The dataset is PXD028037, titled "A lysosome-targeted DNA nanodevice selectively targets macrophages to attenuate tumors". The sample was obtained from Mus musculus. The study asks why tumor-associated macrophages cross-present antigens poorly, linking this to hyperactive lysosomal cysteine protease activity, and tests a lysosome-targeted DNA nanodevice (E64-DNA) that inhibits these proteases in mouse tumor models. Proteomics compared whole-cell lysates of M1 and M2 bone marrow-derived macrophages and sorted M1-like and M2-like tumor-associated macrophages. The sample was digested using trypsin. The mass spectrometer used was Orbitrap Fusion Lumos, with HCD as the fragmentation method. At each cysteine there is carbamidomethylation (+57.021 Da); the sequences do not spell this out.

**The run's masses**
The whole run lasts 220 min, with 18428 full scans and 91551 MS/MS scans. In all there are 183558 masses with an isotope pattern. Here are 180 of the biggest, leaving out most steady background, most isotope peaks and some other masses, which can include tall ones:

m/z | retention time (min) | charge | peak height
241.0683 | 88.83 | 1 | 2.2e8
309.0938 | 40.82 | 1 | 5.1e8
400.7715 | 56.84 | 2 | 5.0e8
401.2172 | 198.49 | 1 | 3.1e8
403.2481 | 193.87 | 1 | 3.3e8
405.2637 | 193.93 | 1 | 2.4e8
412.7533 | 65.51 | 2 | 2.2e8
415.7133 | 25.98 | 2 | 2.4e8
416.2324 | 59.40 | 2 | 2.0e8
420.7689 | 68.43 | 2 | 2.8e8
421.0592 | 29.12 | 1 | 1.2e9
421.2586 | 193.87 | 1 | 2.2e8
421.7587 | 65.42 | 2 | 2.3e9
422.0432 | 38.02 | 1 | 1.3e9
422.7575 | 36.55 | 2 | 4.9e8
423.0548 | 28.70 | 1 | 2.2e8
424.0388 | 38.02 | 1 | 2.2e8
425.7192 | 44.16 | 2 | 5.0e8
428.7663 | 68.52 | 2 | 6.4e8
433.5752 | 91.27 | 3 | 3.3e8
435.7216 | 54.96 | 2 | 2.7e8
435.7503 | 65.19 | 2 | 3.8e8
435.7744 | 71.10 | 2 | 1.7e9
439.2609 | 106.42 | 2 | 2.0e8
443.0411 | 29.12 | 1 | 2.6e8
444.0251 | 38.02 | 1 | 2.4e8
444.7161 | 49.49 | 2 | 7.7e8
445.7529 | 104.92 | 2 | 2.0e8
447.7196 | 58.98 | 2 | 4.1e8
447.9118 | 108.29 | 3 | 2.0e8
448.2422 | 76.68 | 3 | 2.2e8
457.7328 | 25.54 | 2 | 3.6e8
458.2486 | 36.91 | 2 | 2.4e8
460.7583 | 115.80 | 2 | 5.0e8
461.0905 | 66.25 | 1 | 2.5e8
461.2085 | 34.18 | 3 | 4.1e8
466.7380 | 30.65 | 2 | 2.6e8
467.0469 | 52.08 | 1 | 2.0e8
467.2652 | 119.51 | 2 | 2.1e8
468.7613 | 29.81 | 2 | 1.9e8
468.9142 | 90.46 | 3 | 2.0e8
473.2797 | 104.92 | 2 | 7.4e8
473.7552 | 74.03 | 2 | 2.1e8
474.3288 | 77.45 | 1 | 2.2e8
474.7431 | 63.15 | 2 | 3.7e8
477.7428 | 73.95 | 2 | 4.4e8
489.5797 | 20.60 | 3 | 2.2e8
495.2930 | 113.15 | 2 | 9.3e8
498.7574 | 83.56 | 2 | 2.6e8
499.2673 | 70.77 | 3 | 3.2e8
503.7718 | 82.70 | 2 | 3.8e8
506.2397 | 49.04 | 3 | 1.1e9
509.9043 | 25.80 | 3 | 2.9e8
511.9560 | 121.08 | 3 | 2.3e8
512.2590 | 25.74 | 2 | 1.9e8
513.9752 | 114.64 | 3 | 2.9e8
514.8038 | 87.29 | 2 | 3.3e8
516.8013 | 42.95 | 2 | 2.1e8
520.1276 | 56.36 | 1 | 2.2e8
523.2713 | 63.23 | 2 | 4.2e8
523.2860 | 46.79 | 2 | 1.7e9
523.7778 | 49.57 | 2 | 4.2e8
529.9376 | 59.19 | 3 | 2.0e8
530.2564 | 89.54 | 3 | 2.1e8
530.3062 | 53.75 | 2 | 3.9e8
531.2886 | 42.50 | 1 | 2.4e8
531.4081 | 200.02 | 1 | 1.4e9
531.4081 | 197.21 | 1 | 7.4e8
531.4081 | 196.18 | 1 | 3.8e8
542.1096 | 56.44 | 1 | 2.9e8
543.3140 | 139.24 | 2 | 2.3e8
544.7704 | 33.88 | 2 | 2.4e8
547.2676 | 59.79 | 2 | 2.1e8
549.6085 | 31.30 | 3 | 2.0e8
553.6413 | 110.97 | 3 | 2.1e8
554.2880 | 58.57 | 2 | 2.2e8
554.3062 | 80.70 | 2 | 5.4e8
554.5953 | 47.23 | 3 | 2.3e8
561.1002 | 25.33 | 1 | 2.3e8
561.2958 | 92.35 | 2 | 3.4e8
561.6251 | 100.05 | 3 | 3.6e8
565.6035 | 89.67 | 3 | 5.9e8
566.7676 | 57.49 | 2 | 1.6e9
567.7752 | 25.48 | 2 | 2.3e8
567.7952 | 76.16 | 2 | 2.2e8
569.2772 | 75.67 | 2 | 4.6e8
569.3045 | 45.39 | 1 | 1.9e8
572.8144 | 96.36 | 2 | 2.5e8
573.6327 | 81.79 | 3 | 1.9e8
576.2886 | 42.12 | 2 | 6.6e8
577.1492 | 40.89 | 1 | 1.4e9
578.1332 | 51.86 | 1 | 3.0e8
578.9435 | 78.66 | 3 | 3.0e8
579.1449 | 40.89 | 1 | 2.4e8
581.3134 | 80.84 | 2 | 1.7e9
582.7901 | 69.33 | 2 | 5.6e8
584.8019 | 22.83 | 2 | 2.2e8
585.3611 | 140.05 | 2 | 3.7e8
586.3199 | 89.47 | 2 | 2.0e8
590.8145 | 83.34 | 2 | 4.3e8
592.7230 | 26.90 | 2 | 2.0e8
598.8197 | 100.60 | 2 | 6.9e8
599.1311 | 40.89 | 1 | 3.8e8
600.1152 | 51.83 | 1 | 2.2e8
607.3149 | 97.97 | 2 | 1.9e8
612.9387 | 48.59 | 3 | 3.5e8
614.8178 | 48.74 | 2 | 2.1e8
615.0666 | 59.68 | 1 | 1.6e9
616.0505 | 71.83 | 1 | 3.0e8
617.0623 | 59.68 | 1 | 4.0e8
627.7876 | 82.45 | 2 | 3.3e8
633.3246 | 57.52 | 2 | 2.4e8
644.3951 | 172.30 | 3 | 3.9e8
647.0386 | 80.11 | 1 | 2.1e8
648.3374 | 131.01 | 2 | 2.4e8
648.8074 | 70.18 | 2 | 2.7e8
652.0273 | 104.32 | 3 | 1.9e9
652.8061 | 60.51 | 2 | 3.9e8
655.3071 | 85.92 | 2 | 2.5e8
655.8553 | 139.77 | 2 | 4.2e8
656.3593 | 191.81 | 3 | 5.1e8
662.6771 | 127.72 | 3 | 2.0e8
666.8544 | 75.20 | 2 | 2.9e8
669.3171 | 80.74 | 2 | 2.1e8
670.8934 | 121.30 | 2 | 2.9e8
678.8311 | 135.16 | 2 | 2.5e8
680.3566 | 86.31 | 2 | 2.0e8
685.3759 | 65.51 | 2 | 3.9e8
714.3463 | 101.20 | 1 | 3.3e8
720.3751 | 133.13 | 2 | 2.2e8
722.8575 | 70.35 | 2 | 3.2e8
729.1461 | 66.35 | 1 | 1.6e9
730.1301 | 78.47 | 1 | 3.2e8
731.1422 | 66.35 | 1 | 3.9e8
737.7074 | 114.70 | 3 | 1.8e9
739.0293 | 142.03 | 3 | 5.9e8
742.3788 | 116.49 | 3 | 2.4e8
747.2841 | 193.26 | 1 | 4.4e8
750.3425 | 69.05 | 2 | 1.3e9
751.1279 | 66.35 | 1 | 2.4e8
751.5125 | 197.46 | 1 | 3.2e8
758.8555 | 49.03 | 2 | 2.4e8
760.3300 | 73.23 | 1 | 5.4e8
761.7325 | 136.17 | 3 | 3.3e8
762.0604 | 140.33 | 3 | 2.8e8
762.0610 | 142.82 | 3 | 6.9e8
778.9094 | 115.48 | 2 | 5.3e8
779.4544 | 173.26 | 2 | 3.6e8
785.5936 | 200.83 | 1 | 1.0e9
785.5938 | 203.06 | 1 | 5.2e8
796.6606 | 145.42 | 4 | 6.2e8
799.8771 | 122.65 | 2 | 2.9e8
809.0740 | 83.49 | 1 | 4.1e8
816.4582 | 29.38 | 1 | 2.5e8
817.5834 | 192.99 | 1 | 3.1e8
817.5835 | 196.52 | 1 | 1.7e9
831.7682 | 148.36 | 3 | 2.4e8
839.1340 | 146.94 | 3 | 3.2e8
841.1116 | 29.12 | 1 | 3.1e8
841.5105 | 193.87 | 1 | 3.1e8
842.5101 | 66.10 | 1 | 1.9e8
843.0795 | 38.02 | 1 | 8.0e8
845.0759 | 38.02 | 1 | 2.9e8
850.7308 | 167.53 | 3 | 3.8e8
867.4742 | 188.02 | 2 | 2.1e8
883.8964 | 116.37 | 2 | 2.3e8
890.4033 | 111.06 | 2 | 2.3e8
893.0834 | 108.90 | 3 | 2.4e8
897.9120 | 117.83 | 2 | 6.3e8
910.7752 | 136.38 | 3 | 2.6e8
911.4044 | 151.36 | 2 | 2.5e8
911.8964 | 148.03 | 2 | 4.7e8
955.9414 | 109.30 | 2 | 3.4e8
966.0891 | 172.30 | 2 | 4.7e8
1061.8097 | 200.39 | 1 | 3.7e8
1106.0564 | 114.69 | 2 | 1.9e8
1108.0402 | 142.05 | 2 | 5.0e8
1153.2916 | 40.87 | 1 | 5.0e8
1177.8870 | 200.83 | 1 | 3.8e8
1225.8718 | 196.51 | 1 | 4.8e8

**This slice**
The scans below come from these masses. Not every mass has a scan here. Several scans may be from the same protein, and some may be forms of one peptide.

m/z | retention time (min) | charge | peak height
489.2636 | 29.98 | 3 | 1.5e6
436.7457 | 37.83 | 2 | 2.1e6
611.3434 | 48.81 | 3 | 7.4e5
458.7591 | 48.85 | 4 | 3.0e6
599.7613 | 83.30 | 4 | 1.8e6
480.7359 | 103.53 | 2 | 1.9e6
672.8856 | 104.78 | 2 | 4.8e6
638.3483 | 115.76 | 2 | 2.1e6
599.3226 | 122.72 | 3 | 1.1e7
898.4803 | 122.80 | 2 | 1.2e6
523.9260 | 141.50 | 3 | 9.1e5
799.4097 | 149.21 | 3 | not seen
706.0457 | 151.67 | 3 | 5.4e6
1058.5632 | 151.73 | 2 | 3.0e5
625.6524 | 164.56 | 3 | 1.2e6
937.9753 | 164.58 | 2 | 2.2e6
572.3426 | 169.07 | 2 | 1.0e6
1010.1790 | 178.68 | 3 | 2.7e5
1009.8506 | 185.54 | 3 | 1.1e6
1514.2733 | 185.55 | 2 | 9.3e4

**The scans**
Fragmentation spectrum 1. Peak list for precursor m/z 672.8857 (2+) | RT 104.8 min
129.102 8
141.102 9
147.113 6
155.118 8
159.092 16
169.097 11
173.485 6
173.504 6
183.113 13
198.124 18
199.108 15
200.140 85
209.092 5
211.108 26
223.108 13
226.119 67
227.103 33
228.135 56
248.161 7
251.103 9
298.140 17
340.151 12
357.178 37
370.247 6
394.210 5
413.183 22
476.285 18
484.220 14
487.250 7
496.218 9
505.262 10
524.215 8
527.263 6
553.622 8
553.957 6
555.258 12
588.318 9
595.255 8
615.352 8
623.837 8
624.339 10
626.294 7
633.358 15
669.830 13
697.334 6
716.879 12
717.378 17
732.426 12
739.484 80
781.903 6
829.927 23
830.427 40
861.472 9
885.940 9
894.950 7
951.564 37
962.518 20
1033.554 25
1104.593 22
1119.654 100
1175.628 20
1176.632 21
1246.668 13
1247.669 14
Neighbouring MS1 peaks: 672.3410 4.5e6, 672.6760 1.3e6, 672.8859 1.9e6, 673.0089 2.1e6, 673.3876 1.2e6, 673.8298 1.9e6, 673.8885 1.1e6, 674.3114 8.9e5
Peak assignments: a2+ at 198.124; b2-NH3+ at 209.092; b2+ at 226.119; y6++ at 370.247; b4+ at 394.210; y8++ at 476.285; y11-H2O++ at 615.352; y6+ at 739.484; y8+ at 951.564; y10+ at 1119.654
Proposed sequence: PQPAPDPLLLQR
Probability: 0.35
Also possible: none close

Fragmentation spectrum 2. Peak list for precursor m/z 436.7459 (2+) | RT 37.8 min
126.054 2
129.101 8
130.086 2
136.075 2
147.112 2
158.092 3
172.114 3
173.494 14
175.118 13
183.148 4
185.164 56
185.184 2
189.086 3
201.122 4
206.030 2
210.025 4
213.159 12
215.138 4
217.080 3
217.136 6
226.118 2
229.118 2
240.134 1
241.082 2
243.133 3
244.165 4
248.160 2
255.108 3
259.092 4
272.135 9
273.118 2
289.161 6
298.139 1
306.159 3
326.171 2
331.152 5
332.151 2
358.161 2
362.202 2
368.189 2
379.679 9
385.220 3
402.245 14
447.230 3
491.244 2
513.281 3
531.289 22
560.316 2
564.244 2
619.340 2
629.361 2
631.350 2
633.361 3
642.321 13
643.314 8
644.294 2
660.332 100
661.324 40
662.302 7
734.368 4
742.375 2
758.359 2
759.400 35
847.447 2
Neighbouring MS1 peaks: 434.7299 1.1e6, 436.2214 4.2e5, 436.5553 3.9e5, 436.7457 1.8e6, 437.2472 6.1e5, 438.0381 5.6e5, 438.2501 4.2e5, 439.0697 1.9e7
Peak assignments: y1-NH3+ at 158.092; y1+ at 175.118; a2+ at 185.164; int(VE-CO) at 201.122; b2+ at 213.159; int(EI-CO) at 215.138; int(VE) at 229.118; int(EE-H2O) at 241.082; int(EI) at 243.133; int(EE) at 259.092; y2-NH3+ at 272.135; y2+ at 289.161; int(VEE) at 358.161; y3-NH3+ at 385.220; y3+ at 402.245; y4-H2O+ at 513.281; y4+ at 531.289; y5-H2O+ at 642.321; y5+ at 660.332; y6-NH3+ at 742.375; y6+ at 759.400
Proposed sequence: IVEEINR
Probability: 0.98
Also possible: none close

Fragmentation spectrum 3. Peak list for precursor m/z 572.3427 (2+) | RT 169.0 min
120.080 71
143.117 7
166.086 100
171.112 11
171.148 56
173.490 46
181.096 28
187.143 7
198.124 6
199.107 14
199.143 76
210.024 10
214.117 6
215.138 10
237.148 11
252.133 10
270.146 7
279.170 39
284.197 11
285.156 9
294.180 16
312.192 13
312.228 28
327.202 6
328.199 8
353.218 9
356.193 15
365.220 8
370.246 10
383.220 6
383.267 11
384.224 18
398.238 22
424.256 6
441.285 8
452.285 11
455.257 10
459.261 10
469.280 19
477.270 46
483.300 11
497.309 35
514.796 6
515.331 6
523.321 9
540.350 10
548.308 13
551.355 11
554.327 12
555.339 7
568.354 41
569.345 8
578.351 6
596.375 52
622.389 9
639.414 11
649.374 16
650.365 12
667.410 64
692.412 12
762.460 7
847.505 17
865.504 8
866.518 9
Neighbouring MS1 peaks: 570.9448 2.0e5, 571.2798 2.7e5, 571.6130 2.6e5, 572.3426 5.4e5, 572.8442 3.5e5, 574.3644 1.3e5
Peak assignments: Imm-F at 120.080; int(VA-CO) at 143.117; y1+ at 166.086; int(VA) at 171.112; a2+ at 171.148; int(PT-H2O) at 181.096; int(TL-CO) at 187.143; int(PT) at 199.107; b2+ at 199.143; int(GGV) at 214.117; int(TL) at 215.138; int(APT-H2O) at 252.133; int(APT) at 270.146; y2+ at 279.170; int(VLA) at 284.197; int(AGGV) at 285.156; int(PTL-H2O) at 294.180; int(PTL) at 312.192; b3+ at 312.228; b4+ at 383.267; y4-H2O+ at 459.261; y4+ at 477.270; b6+ at 497.309; y5+ at 548.308; b7+ at 596.375; a8+ at 639.414; b8+ at 667.410; b10-H2O+ at 847.505; b10+ at 865.504
Proposed sequence: VVLAGGVAPTLF
Probability: 0.99
Also possible: none close

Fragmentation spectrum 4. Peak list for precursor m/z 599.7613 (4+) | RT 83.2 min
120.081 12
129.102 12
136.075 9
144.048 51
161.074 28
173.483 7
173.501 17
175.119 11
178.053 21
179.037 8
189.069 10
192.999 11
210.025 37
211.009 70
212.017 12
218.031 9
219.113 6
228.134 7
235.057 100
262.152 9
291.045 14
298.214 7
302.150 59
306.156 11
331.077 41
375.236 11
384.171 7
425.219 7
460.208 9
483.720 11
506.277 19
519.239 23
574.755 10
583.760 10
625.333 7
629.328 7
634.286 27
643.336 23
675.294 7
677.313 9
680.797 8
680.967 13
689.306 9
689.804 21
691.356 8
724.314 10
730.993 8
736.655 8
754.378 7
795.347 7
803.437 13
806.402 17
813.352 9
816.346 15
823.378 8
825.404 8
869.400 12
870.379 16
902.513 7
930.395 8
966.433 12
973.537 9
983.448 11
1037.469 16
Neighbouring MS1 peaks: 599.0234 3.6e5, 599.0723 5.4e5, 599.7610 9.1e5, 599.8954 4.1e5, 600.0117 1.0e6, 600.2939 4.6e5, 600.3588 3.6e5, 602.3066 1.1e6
Peak assignments: Imm-F at 120.081; Imm-Y at 136.075; a2+ at 161.074; y1+ at 175.119; b2+ at 189.069; y2+ at 262.152; int(PAH) at 306.156; y3+ at 375.236; y7++ at 483.720; y4+ at 506.277; y8++ at 519.239; y9-H2O++ at 574.755; y9++ at 583.760; y5-H2O+ at 625.333; y10++ at 634.286; y5+ at 643.336; y11-H2O++ at 689.306; y11-NH3++ at 689.804; y19+++ at 736.655; y6+ at 806.402; y7+ at 966.433; y8+ at 1037.469
Proposed sequence: GMPAHFSDSAQTEACYHMLSR
Probability: 0.99
Also possible: none close

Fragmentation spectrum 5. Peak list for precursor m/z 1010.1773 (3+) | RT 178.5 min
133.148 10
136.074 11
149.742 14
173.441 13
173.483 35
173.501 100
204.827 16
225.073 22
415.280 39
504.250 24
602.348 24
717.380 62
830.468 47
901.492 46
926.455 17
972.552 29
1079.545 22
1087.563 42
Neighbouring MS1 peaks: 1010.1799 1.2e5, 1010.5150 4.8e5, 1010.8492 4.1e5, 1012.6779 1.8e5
Peak assignments: y5+ at 602.348; y6+ at 717.380; y7+ at 830.468; y8+ at 901.492; y9+ at 972.552; y10+ at 1087.563
Proposed sequence: LTLSGDVGELASGDLGLDDLDAALN(deam)NLEVK
Probability: 0.55
Also possible: none close

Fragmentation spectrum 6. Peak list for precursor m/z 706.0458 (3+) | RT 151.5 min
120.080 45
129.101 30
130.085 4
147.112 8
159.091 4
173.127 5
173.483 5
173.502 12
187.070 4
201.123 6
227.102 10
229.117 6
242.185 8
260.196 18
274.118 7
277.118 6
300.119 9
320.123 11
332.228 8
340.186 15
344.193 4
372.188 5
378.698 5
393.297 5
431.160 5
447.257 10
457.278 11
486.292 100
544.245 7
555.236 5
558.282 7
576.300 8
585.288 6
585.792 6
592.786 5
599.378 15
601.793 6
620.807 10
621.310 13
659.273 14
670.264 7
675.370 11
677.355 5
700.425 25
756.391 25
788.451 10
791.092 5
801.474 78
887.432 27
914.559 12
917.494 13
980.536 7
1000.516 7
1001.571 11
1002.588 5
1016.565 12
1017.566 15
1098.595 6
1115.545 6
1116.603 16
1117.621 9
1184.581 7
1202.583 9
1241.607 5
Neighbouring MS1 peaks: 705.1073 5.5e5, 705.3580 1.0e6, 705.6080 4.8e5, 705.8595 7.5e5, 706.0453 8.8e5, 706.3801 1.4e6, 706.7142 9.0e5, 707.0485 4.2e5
Peak assignments: y1-H2O+ at 129.101; y1-NH3+ at 130.085; y1+ at 147.112; int(SL-CO) at 173.127; int(SL) at 201.123; int(PE) at 227.102; b2+ at 242.185; y2+ at 260.196; int(PSD) at 300.119; int(IPE) at 340.186; int(KGSA) at 344.193; b8++ at 378.698; int(PSDM) at 431.160; b5+ at 457.278; y4+ at 486.292; int(PSDML) at 544.245; b11++ at 558.282; b12-H2O++ at 592.786; y5+ at 599.378; b12++ at 601.793; int(PSDMLD) at 659.273; y6+ at 700.425; b8+ at 756.391; y7+ at 801.474; b9+ at 887.432; y8+ at 914.559; b10+ at 1000.516; y10-H2O+ at 1098.595; b11+ at 1115.545; y10+ at 1116.603; b12-H2O+ at 1184.581; b12+ at 1202.583
Proposed sequence: LKGSAPSDMLDSLTTIPELK
Probability: 0.99
Also possible: none close

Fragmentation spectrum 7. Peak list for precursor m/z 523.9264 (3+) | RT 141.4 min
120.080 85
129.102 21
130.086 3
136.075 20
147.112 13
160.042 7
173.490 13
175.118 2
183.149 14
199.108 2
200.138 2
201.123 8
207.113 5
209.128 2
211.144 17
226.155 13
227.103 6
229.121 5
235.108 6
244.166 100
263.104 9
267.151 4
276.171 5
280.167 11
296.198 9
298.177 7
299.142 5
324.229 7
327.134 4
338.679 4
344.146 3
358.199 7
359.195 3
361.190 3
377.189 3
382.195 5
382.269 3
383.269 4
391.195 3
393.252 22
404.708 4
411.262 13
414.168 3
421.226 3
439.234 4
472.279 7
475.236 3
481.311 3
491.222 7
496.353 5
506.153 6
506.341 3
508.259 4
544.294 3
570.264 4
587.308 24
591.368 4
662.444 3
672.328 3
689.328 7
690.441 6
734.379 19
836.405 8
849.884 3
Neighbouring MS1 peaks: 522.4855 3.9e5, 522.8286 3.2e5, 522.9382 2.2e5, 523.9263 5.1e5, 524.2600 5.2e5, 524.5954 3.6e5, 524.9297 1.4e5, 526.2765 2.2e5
Peak assignments: Imm-F at 120.080; y1-H2O+ at 129.102; y1-NH3+ at 130.086; Imm-Y at 136.075; y1+ at 147.112; int(DL-CO) at 201.123; int(SF-CO) at 207.113; y2-H2O+ at 226.155; int(DL) at 229.121; int(SF) at 235.108; y2+ at 244.166; int(FD) at 263.104; b2+ at 276.171; int(YY-CO) at 299.142; int(YY) at 327.134; int(DLD) at 344.146; y3+ at 359.195; int(YYS) at 414.168; b3-H2O+ at 421.226; b3+ at 439.234; y4+ at 472.279; y5+ at 587.308; b5+ at 689.328; y6+ at 734.379; b6+ at 836.405
Proposed sequence: FKYYSFFDLDPK
Probability: 0.99
Also possible: none close

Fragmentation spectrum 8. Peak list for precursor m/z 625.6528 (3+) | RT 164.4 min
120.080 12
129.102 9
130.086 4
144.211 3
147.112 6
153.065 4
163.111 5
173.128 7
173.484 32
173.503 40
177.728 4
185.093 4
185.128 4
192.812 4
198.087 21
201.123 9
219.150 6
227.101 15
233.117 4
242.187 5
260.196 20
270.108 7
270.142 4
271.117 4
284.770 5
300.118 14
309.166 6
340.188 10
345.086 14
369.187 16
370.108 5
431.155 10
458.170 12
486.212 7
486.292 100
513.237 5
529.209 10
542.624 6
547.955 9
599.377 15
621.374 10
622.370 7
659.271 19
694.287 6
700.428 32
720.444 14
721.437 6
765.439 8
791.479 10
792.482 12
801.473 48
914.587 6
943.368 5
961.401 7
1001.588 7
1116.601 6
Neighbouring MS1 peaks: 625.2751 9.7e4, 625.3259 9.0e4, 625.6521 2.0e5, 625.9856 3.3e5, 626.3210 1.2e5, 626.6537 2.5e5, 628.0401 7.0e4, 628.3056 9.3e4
Relative to scan 6, the neutral mass is about 241.18 Da lighter. Shared peaks include that scan's y1+, y2+, y4+, y5+, y6+, y7+ and y10+. Moved by the same mass: that scan's b12+ to 961.401 (b10+ here).
Peak assignments: y1-H2O+ at 129.102; y1-NH3+ at 130.086; y1+ at 147.112; b3-H2O+ at 198.087; y2-H2O+ at 242.187; y2+ at 260.196; int(PSD) at 300.118; int(IPE) at 340.188; y4+ at 486.292; y5+ at 599.377; int(PSDMLD) at 659.271; y6+ at 700.428; y7+ at 801.473; b10-H2O+ at 943.368; b10+ at 961.401; y9+ at 1001.588; y10+ at 1116.601
Proposed sequence: GSAPSDMLDSLTTIPELK
Probability: 0.99
Also possible: none close

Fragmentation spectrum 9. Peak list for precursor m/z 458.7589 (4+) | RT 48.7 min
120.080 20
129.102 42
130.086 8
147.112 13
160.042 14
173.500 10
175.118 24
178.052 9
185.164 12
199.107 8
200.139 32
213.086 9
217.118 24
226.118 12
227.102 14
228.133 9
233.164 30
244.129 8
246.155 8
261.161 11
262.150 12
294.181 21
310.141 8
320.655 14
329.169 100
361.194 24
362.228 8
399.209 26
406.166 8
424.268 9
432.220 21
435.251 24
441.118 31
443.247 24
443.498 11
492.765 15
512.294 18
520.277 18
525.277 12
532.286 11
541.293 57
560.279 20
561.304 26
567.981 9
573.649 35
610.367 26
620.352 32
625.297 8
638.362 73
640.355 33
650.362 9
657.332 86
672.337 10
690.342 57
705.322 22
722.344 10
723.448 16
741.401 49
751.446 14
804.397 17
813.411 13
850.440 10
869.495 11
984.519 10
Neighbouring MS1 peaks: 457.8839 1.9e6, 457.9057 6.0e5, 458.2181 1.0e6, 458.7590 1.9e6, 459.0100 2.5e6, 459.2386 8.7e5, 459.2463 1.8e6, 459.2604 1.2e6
Peak assignments: y1+ at 175.118; y2+ at 262.150; y9+++ at 361.194; y3+ at 399.209; y7++ at 435.251; y8++ at 492.765; y4+ at 512.294; int(PRPSS) at 525.277; y9-H2O++ at 532.286; y9++ at 541.293; y15+++ at 573.649; a6+ at 610.367; b6-H2O+ at 620.352; b6+ at 638.362; y5+ at 640.355; a7+ at 723.448; y6+ at 741.401; b7+ at 751.446; y7+ at 869.495; y8+ at 984.519
Proposed sequence: LPRPSSLPDKTQLHSR
Probability: 0.99
Also possible: none close

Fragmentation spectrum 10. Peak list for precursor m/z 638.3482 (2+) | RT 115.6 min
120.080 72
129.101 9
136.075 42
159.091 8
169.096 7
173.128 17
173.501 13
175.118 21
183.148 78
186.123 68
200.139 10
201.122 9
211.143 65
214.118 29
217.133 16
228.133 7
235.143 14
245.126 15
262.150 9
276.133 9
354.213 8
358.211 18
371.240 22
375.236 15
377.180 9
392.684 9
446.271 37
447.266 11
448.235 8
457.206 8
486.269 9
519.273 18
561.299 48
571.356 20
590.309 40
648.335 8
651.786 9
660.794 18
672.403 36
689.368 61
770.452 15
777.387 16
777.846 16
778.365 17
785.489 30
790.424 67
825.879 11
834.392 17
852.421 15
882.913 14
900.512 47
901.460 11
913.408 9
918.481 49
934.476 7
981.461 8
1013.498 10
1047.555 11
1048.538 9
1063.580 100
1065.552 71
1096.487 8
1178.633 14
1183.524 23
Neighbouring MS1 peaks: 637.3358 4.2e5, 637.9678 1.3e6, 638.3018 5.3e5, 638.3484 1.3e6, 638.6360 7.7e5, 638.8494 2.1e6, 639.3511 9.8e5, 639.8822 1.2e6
Peak assignments: Imm-F at 120.080; int(TV-CO) at 173.128; y1+ at 175.118; a2+ at 183.148; int(TV) at 201.122; b2+ at 211.143; int(FQ) at 276.133; b3+ at 358.211; int(FQT) at 377.180; y3+ at 448.235; b4+ at 486.269; y4+ at 519.273; y5+ at 590.309; y6+ at 689.368; y7+ at 790.424; y8-NH3+ at 901.460; y8+ at 918.481; y9-H2O+ at 1047.555; y9-NH3+ at 1048.538; y9+ at 1065.552; y10+ at 1178.633
Proposed sequence: PLFQTVAAICR
Probability: 0.99
Also possible: none close

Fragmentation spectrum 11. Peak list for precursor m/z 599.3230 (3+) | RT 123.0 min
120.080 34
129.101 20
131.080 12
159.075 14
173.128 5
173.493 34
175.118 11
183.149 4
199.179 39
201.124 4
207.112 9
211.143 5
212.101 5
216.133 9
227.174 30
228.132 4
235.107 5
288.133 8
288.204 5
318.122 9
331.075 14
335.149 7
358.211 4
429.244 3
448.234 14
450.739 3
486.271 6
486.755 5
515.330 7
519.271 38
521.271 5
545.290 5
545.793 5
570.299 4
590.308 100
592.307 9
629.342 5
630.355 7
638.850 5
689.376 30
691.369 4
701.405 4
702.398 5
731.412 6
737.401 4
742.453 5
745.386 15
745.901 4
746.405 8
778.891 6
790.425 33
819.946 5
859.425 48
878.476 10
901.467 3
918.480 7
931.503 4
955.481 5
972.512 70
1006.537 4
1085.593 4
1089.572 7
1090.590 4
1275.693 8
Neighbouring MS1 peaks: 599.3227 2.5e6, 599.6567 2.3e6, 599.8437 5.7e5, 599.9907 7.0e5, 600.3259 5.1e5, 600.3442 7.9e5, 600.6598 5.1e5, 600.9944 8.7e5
Relative to scan 10, the neutral mass is about 520.27 Da heavier. Recurring here: that scan's y1+, y3+, y4+, y5+, y6+, y7+ and y8+. Moved by the same mass: that scan's b2+ to 731.412 (b7+ here), b3+ to 878.476 (b8+ here), b4+ to 1006.537 (b9+ here).
Peak assignments: Imm-F at 120.080; a2+ at 131.080; b2+ at 159.075; int(TV-CO) at 173.128; y1+ at 175.118; int(PL-CO) at 183.149; int(TV) at 201.124; int(SF-CO) at 207.112; int(PL) at 211.143; int(SK) at 216.133; int(SF) at 235.107; b3-H2O+ at 288.133; y2-NH3+ at 318.122; y2+ at 335.149; int(PLF) at 358.211; y3+ at 448.234; y8-H2O++ at 450.739; int(PLFQ) at 486.271; y4+ at 519.271; b5+ at 521.271; b10-H2O++ at 545.290; b10-H2O++ isotope at 545.793; y5+ at 590.308; y11-H2O++ at 629.342; y6+ at 689.376; y12++ at 702.398; b7+ at 731.412; y13-NH3++ at 737.401; y13++ at 745.901; y13++ isotope at 746.405; y7+ at 790.425; b8+ at 878.476; y8-NH3+ at 901.467; y8+ at 918.480; b9+ at 1006.537; b10-H2O+ at 1089.572; y11+ at 1275.693
Proposed sequence: ASFSKPLFQTVAAICR
Probability: 0.99
Also possible: none close

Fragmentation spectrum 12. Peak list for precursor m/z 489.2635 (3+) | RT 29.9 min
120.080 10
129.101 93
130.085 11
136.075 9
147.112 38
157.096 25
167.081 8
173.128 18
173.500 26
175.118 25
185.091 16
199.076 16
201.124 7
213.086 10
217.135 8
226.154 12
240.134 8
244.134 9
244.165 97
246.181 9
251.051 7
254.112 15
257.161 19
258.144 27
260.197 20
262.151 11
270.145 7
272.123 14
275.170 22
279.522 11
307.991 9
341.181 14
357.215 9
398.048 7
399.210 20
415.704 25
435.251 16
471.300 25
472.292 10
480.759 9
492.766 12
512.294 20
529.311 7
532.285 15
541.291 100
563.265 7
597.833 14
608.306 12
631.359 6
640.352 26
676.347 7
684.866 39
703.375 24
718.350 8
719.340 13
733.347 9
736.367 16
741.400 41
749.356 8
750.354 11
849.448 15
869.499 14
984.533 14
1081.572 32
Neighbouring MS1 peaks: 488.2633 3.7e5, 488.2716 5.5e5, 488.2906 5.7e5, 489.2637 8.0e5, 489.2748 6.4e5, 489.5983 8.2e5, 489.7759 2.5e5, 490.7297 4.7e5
Compared with scan 9, the neutral mass is about 366.24 Da lighter. The peaks in common include that scan's y3+, y4+, y5+, y6+, y7+, y7++, y8++ and y9++. Moved by the same mass: scan 9's b6+ to 272.123 (b3+ here).
Peak assignments: a2+ at 157.096; b2-H2O+ at 167.081; y1+ at 175.118; b2+ at 185.091; b3-H2O+ at 254.112; y2+ at 262.151; b3+ at 272.123; int(PDK) at 341.181; y3+ at 399.210; y7++ at 435.251; y8++ at 492.766; y4+ at 512.294; y9-H2O++ at 532.285; y9++ at 541.291; y10++ at 597.833; y5+ at 640.352; y12-NH3++ at 676.347; y12++ at 684.866; y6+ at 741.400; y7+ at 869.499; y9+ at 1081.572
Proposed sequence: PSSLPDKTQLHSR
Probability: 0.99
Also possible: none close

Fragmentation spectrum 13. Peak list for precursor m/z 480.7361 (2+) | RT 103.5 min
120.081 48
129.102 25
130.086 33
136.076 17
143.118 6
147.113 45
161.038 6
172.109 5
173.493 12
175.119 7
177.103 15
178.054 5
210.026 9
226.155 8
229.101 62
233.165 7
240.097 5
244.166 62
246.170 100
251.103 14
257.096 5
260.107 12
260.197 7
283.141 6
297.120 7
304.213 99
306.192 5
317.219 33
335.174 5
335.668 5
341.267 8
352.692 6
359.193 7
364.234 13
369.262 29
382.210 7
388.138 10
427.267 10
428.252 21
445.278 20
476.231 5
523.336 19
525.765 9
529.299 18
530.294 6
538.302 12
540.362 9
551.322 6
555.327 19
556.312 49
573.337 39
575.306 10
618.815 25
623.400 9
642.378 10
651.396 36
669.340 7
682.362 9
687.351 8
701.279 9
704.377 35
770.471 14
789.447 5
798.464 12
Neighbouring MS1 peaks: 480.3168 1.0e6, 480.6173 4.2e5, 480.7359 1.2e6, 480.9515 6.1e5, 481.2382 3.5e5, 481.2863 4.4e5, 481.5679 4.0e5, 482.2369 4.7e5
Peak assignments: nothing assigned
Proposed sequence: unassigned

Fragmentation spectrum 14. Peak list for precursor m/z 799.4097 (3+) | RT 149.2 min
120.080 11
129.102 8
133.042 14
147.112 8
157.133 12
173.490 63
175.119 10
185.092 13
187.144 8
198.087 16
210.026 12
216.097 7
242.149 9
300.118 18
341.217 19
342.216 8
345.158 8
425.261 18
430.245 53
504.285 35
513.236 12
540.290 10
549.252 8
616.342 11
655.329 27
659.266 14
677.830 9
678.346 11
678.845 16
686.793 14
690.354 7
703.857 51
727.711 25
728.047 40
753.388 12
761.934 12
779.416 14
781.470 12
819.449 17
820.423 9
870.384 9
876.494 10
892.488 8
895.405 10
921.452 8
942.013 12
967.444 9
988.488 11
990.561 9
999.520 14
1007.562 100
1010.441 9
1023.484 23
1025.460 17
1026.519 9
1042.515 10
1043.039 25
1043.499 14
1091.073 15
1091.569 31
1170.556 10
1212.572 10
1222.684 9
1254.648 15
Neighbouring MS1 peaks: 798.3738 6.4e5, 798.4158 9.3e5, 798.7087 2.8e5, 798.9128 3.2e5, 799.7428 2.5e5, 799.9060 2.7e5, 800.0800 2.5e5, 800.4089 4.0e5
Peak assignments: y1+ at 175.119; b3-H2O+ at 198.087; b3+ at 216.097; int(PSD) at 300.118; y3+ at 425.261; y8++ at 504.285; y4+ at 540.290; y19+++ at 727.711; y19+++ isotope at 728.047; y13++ at 761.934; y6+ at 781.470; y14++ at 819.449; y8+ at 1007.562; y19++ at 1091.073; y19++ isotope at 1091.569
Proposed sequence: GSAPSDMLDSLTTIPELKDHLR
Probability: 0.90
Also possible: none close

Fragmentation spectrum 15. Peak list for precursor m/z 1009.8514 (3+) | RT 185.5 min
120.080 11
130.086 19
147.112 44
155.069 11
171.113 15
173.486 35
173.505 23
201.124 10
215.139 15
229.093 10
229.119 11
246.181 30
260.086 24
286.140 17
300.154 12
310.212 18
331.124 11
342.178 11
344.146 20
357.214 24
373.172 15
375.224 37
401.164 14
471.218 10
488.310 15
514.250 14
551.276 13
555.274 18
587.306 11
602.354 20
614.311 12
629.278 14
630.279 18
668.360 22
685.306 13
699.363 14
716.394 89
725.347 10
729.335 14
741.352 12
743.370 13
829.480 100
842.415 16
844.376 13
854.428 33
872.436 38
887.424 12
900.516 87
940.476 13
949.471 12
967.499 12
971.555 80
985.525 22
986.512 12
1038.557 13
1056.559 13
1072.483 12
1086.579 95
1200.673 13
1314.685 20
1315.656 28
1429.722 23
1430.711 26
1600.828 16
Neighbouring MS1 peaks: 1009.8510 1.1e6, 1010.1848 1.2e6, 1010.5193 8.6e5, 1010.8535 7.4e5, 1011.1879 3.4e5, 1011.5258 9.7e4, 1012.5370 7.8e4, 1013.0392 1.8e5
Peak assignments: y1-NH3+ at 130.086; y1+ at 147.112; int(LG) at 171.113; int(LS) at 201.124; b2+ at 215.139; int(NN) at 229.093; int(DL) at 229.119; y2+ at 246.181; int(SGD) at 260.086; int(VGE) at 286.140; int(GEL) at 300.154; b3-H2O+ at 310.212; int(ASGD) at 331.124; int(LNN) at 342.178; int(LDD) at 344.146; y3-H2O+ at 357.214; int(LSGD) at 373.172; y3+ at 375.224; int(NNLE) at 471.218; y4+ at 488.310; b6+ at 587.306; y5+ at 602.354; b7-H2O+ at 668.360; y6-NH3+ at 699.363; y6+ at 716.394; y7+ at 829.480; b9-H2O+ at 854.428; b9+ at 872.436; y8+ at 900.516; b10-H2O+ at 967.499; y9+ at 971.555; b10+ at 985.525; y19++ at 986.512; b11-H2O+ at 1038.557; b11+ at 1056.559; y10+ at 1086.579; y12+ at 1314.685; b14+ at 1315.656; y13+ at 1429.722
Proposed sequence: LTLSGDVGELASGDLGLDDLDAALNNLEVK
Probability: 0.99
Also possible: none close

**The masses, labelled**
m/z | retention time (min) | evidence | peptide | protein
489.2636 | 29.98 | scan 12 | PSSLPDKTQLHSR | Fermt3
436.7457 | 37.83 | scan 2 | IVEEINR | Fermt3 (or a close relative)
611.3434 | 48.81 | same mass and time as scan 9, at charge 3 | LPRPSSLPDKTQLHSR | Fermt3
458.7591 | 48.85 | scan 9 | LPRPSSLPDKTQLHSR | Fermt3
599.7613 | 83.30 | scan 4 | GMPAHFSDSAQTEACYHMLSR | Fermt3
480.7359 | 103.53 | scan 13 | unlabelled | -
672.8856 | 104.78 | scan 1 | PQPAPDPLLLQR (only a guess) | Fermt3, if the peptide is right
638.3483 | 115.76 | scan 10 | PLFQTVAAICR | Fermt3
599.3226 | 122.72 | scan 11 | ASFSKPLFQTVAAICR | Fermt3
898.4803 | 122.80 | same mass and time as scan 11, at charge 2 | ASFSKPLFQTVAAICR | Fermt3
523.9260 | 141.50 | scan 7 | FKYYSFFDLDPK | Fermt3
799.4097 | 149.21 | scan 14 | GSAPSDMLDSLTTIPELKDHLR | Fermt3
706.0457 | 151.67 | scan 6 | LKGSAPSDMLDSLTTIPELK | Fermt3
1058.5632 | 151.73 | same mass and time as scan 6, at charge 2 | LKGSAPSDMLDSLTTIPELK | Fermt3
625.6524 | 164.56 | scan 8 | GSAPSDMLDSLTTIPELK | Fermt3
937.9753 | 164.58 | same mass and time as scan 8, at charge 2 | GSAPSDMLDSLTTIPELK | Fermt3
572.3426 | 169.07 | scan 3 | VVLAGGVAPTLF | Fermt3
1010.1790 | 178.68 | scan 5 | LTLSGDVGELASGDLGLDDLDAALN(deam)NLEVK (uncertain) | Fermt3, if the peptide is right
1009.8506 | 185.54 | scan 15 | LTLSGDVGELASGDLGLDDLDAALNNLEVK | Fermt3
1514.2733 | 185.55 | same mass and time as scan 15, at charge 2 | LTLSGDVGELASGDLGLDDLDAALNNLEVK | Fermt3

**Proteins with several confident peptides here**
- Scans 2, 3, 4, 6, 7, 8, 9, 10, 11, 12, 14 and 15: 12 peptides of Fermitin family homolog 3 (Fermt3, Q8K1B8). These scans cover residues 49-55, 114-129, 167-178, 180-200, 213-228, 251-262 and 304-357 of its 665 residues. 1 of the peptides could also come from a close relative. Scans 1 and 5 may belong here too.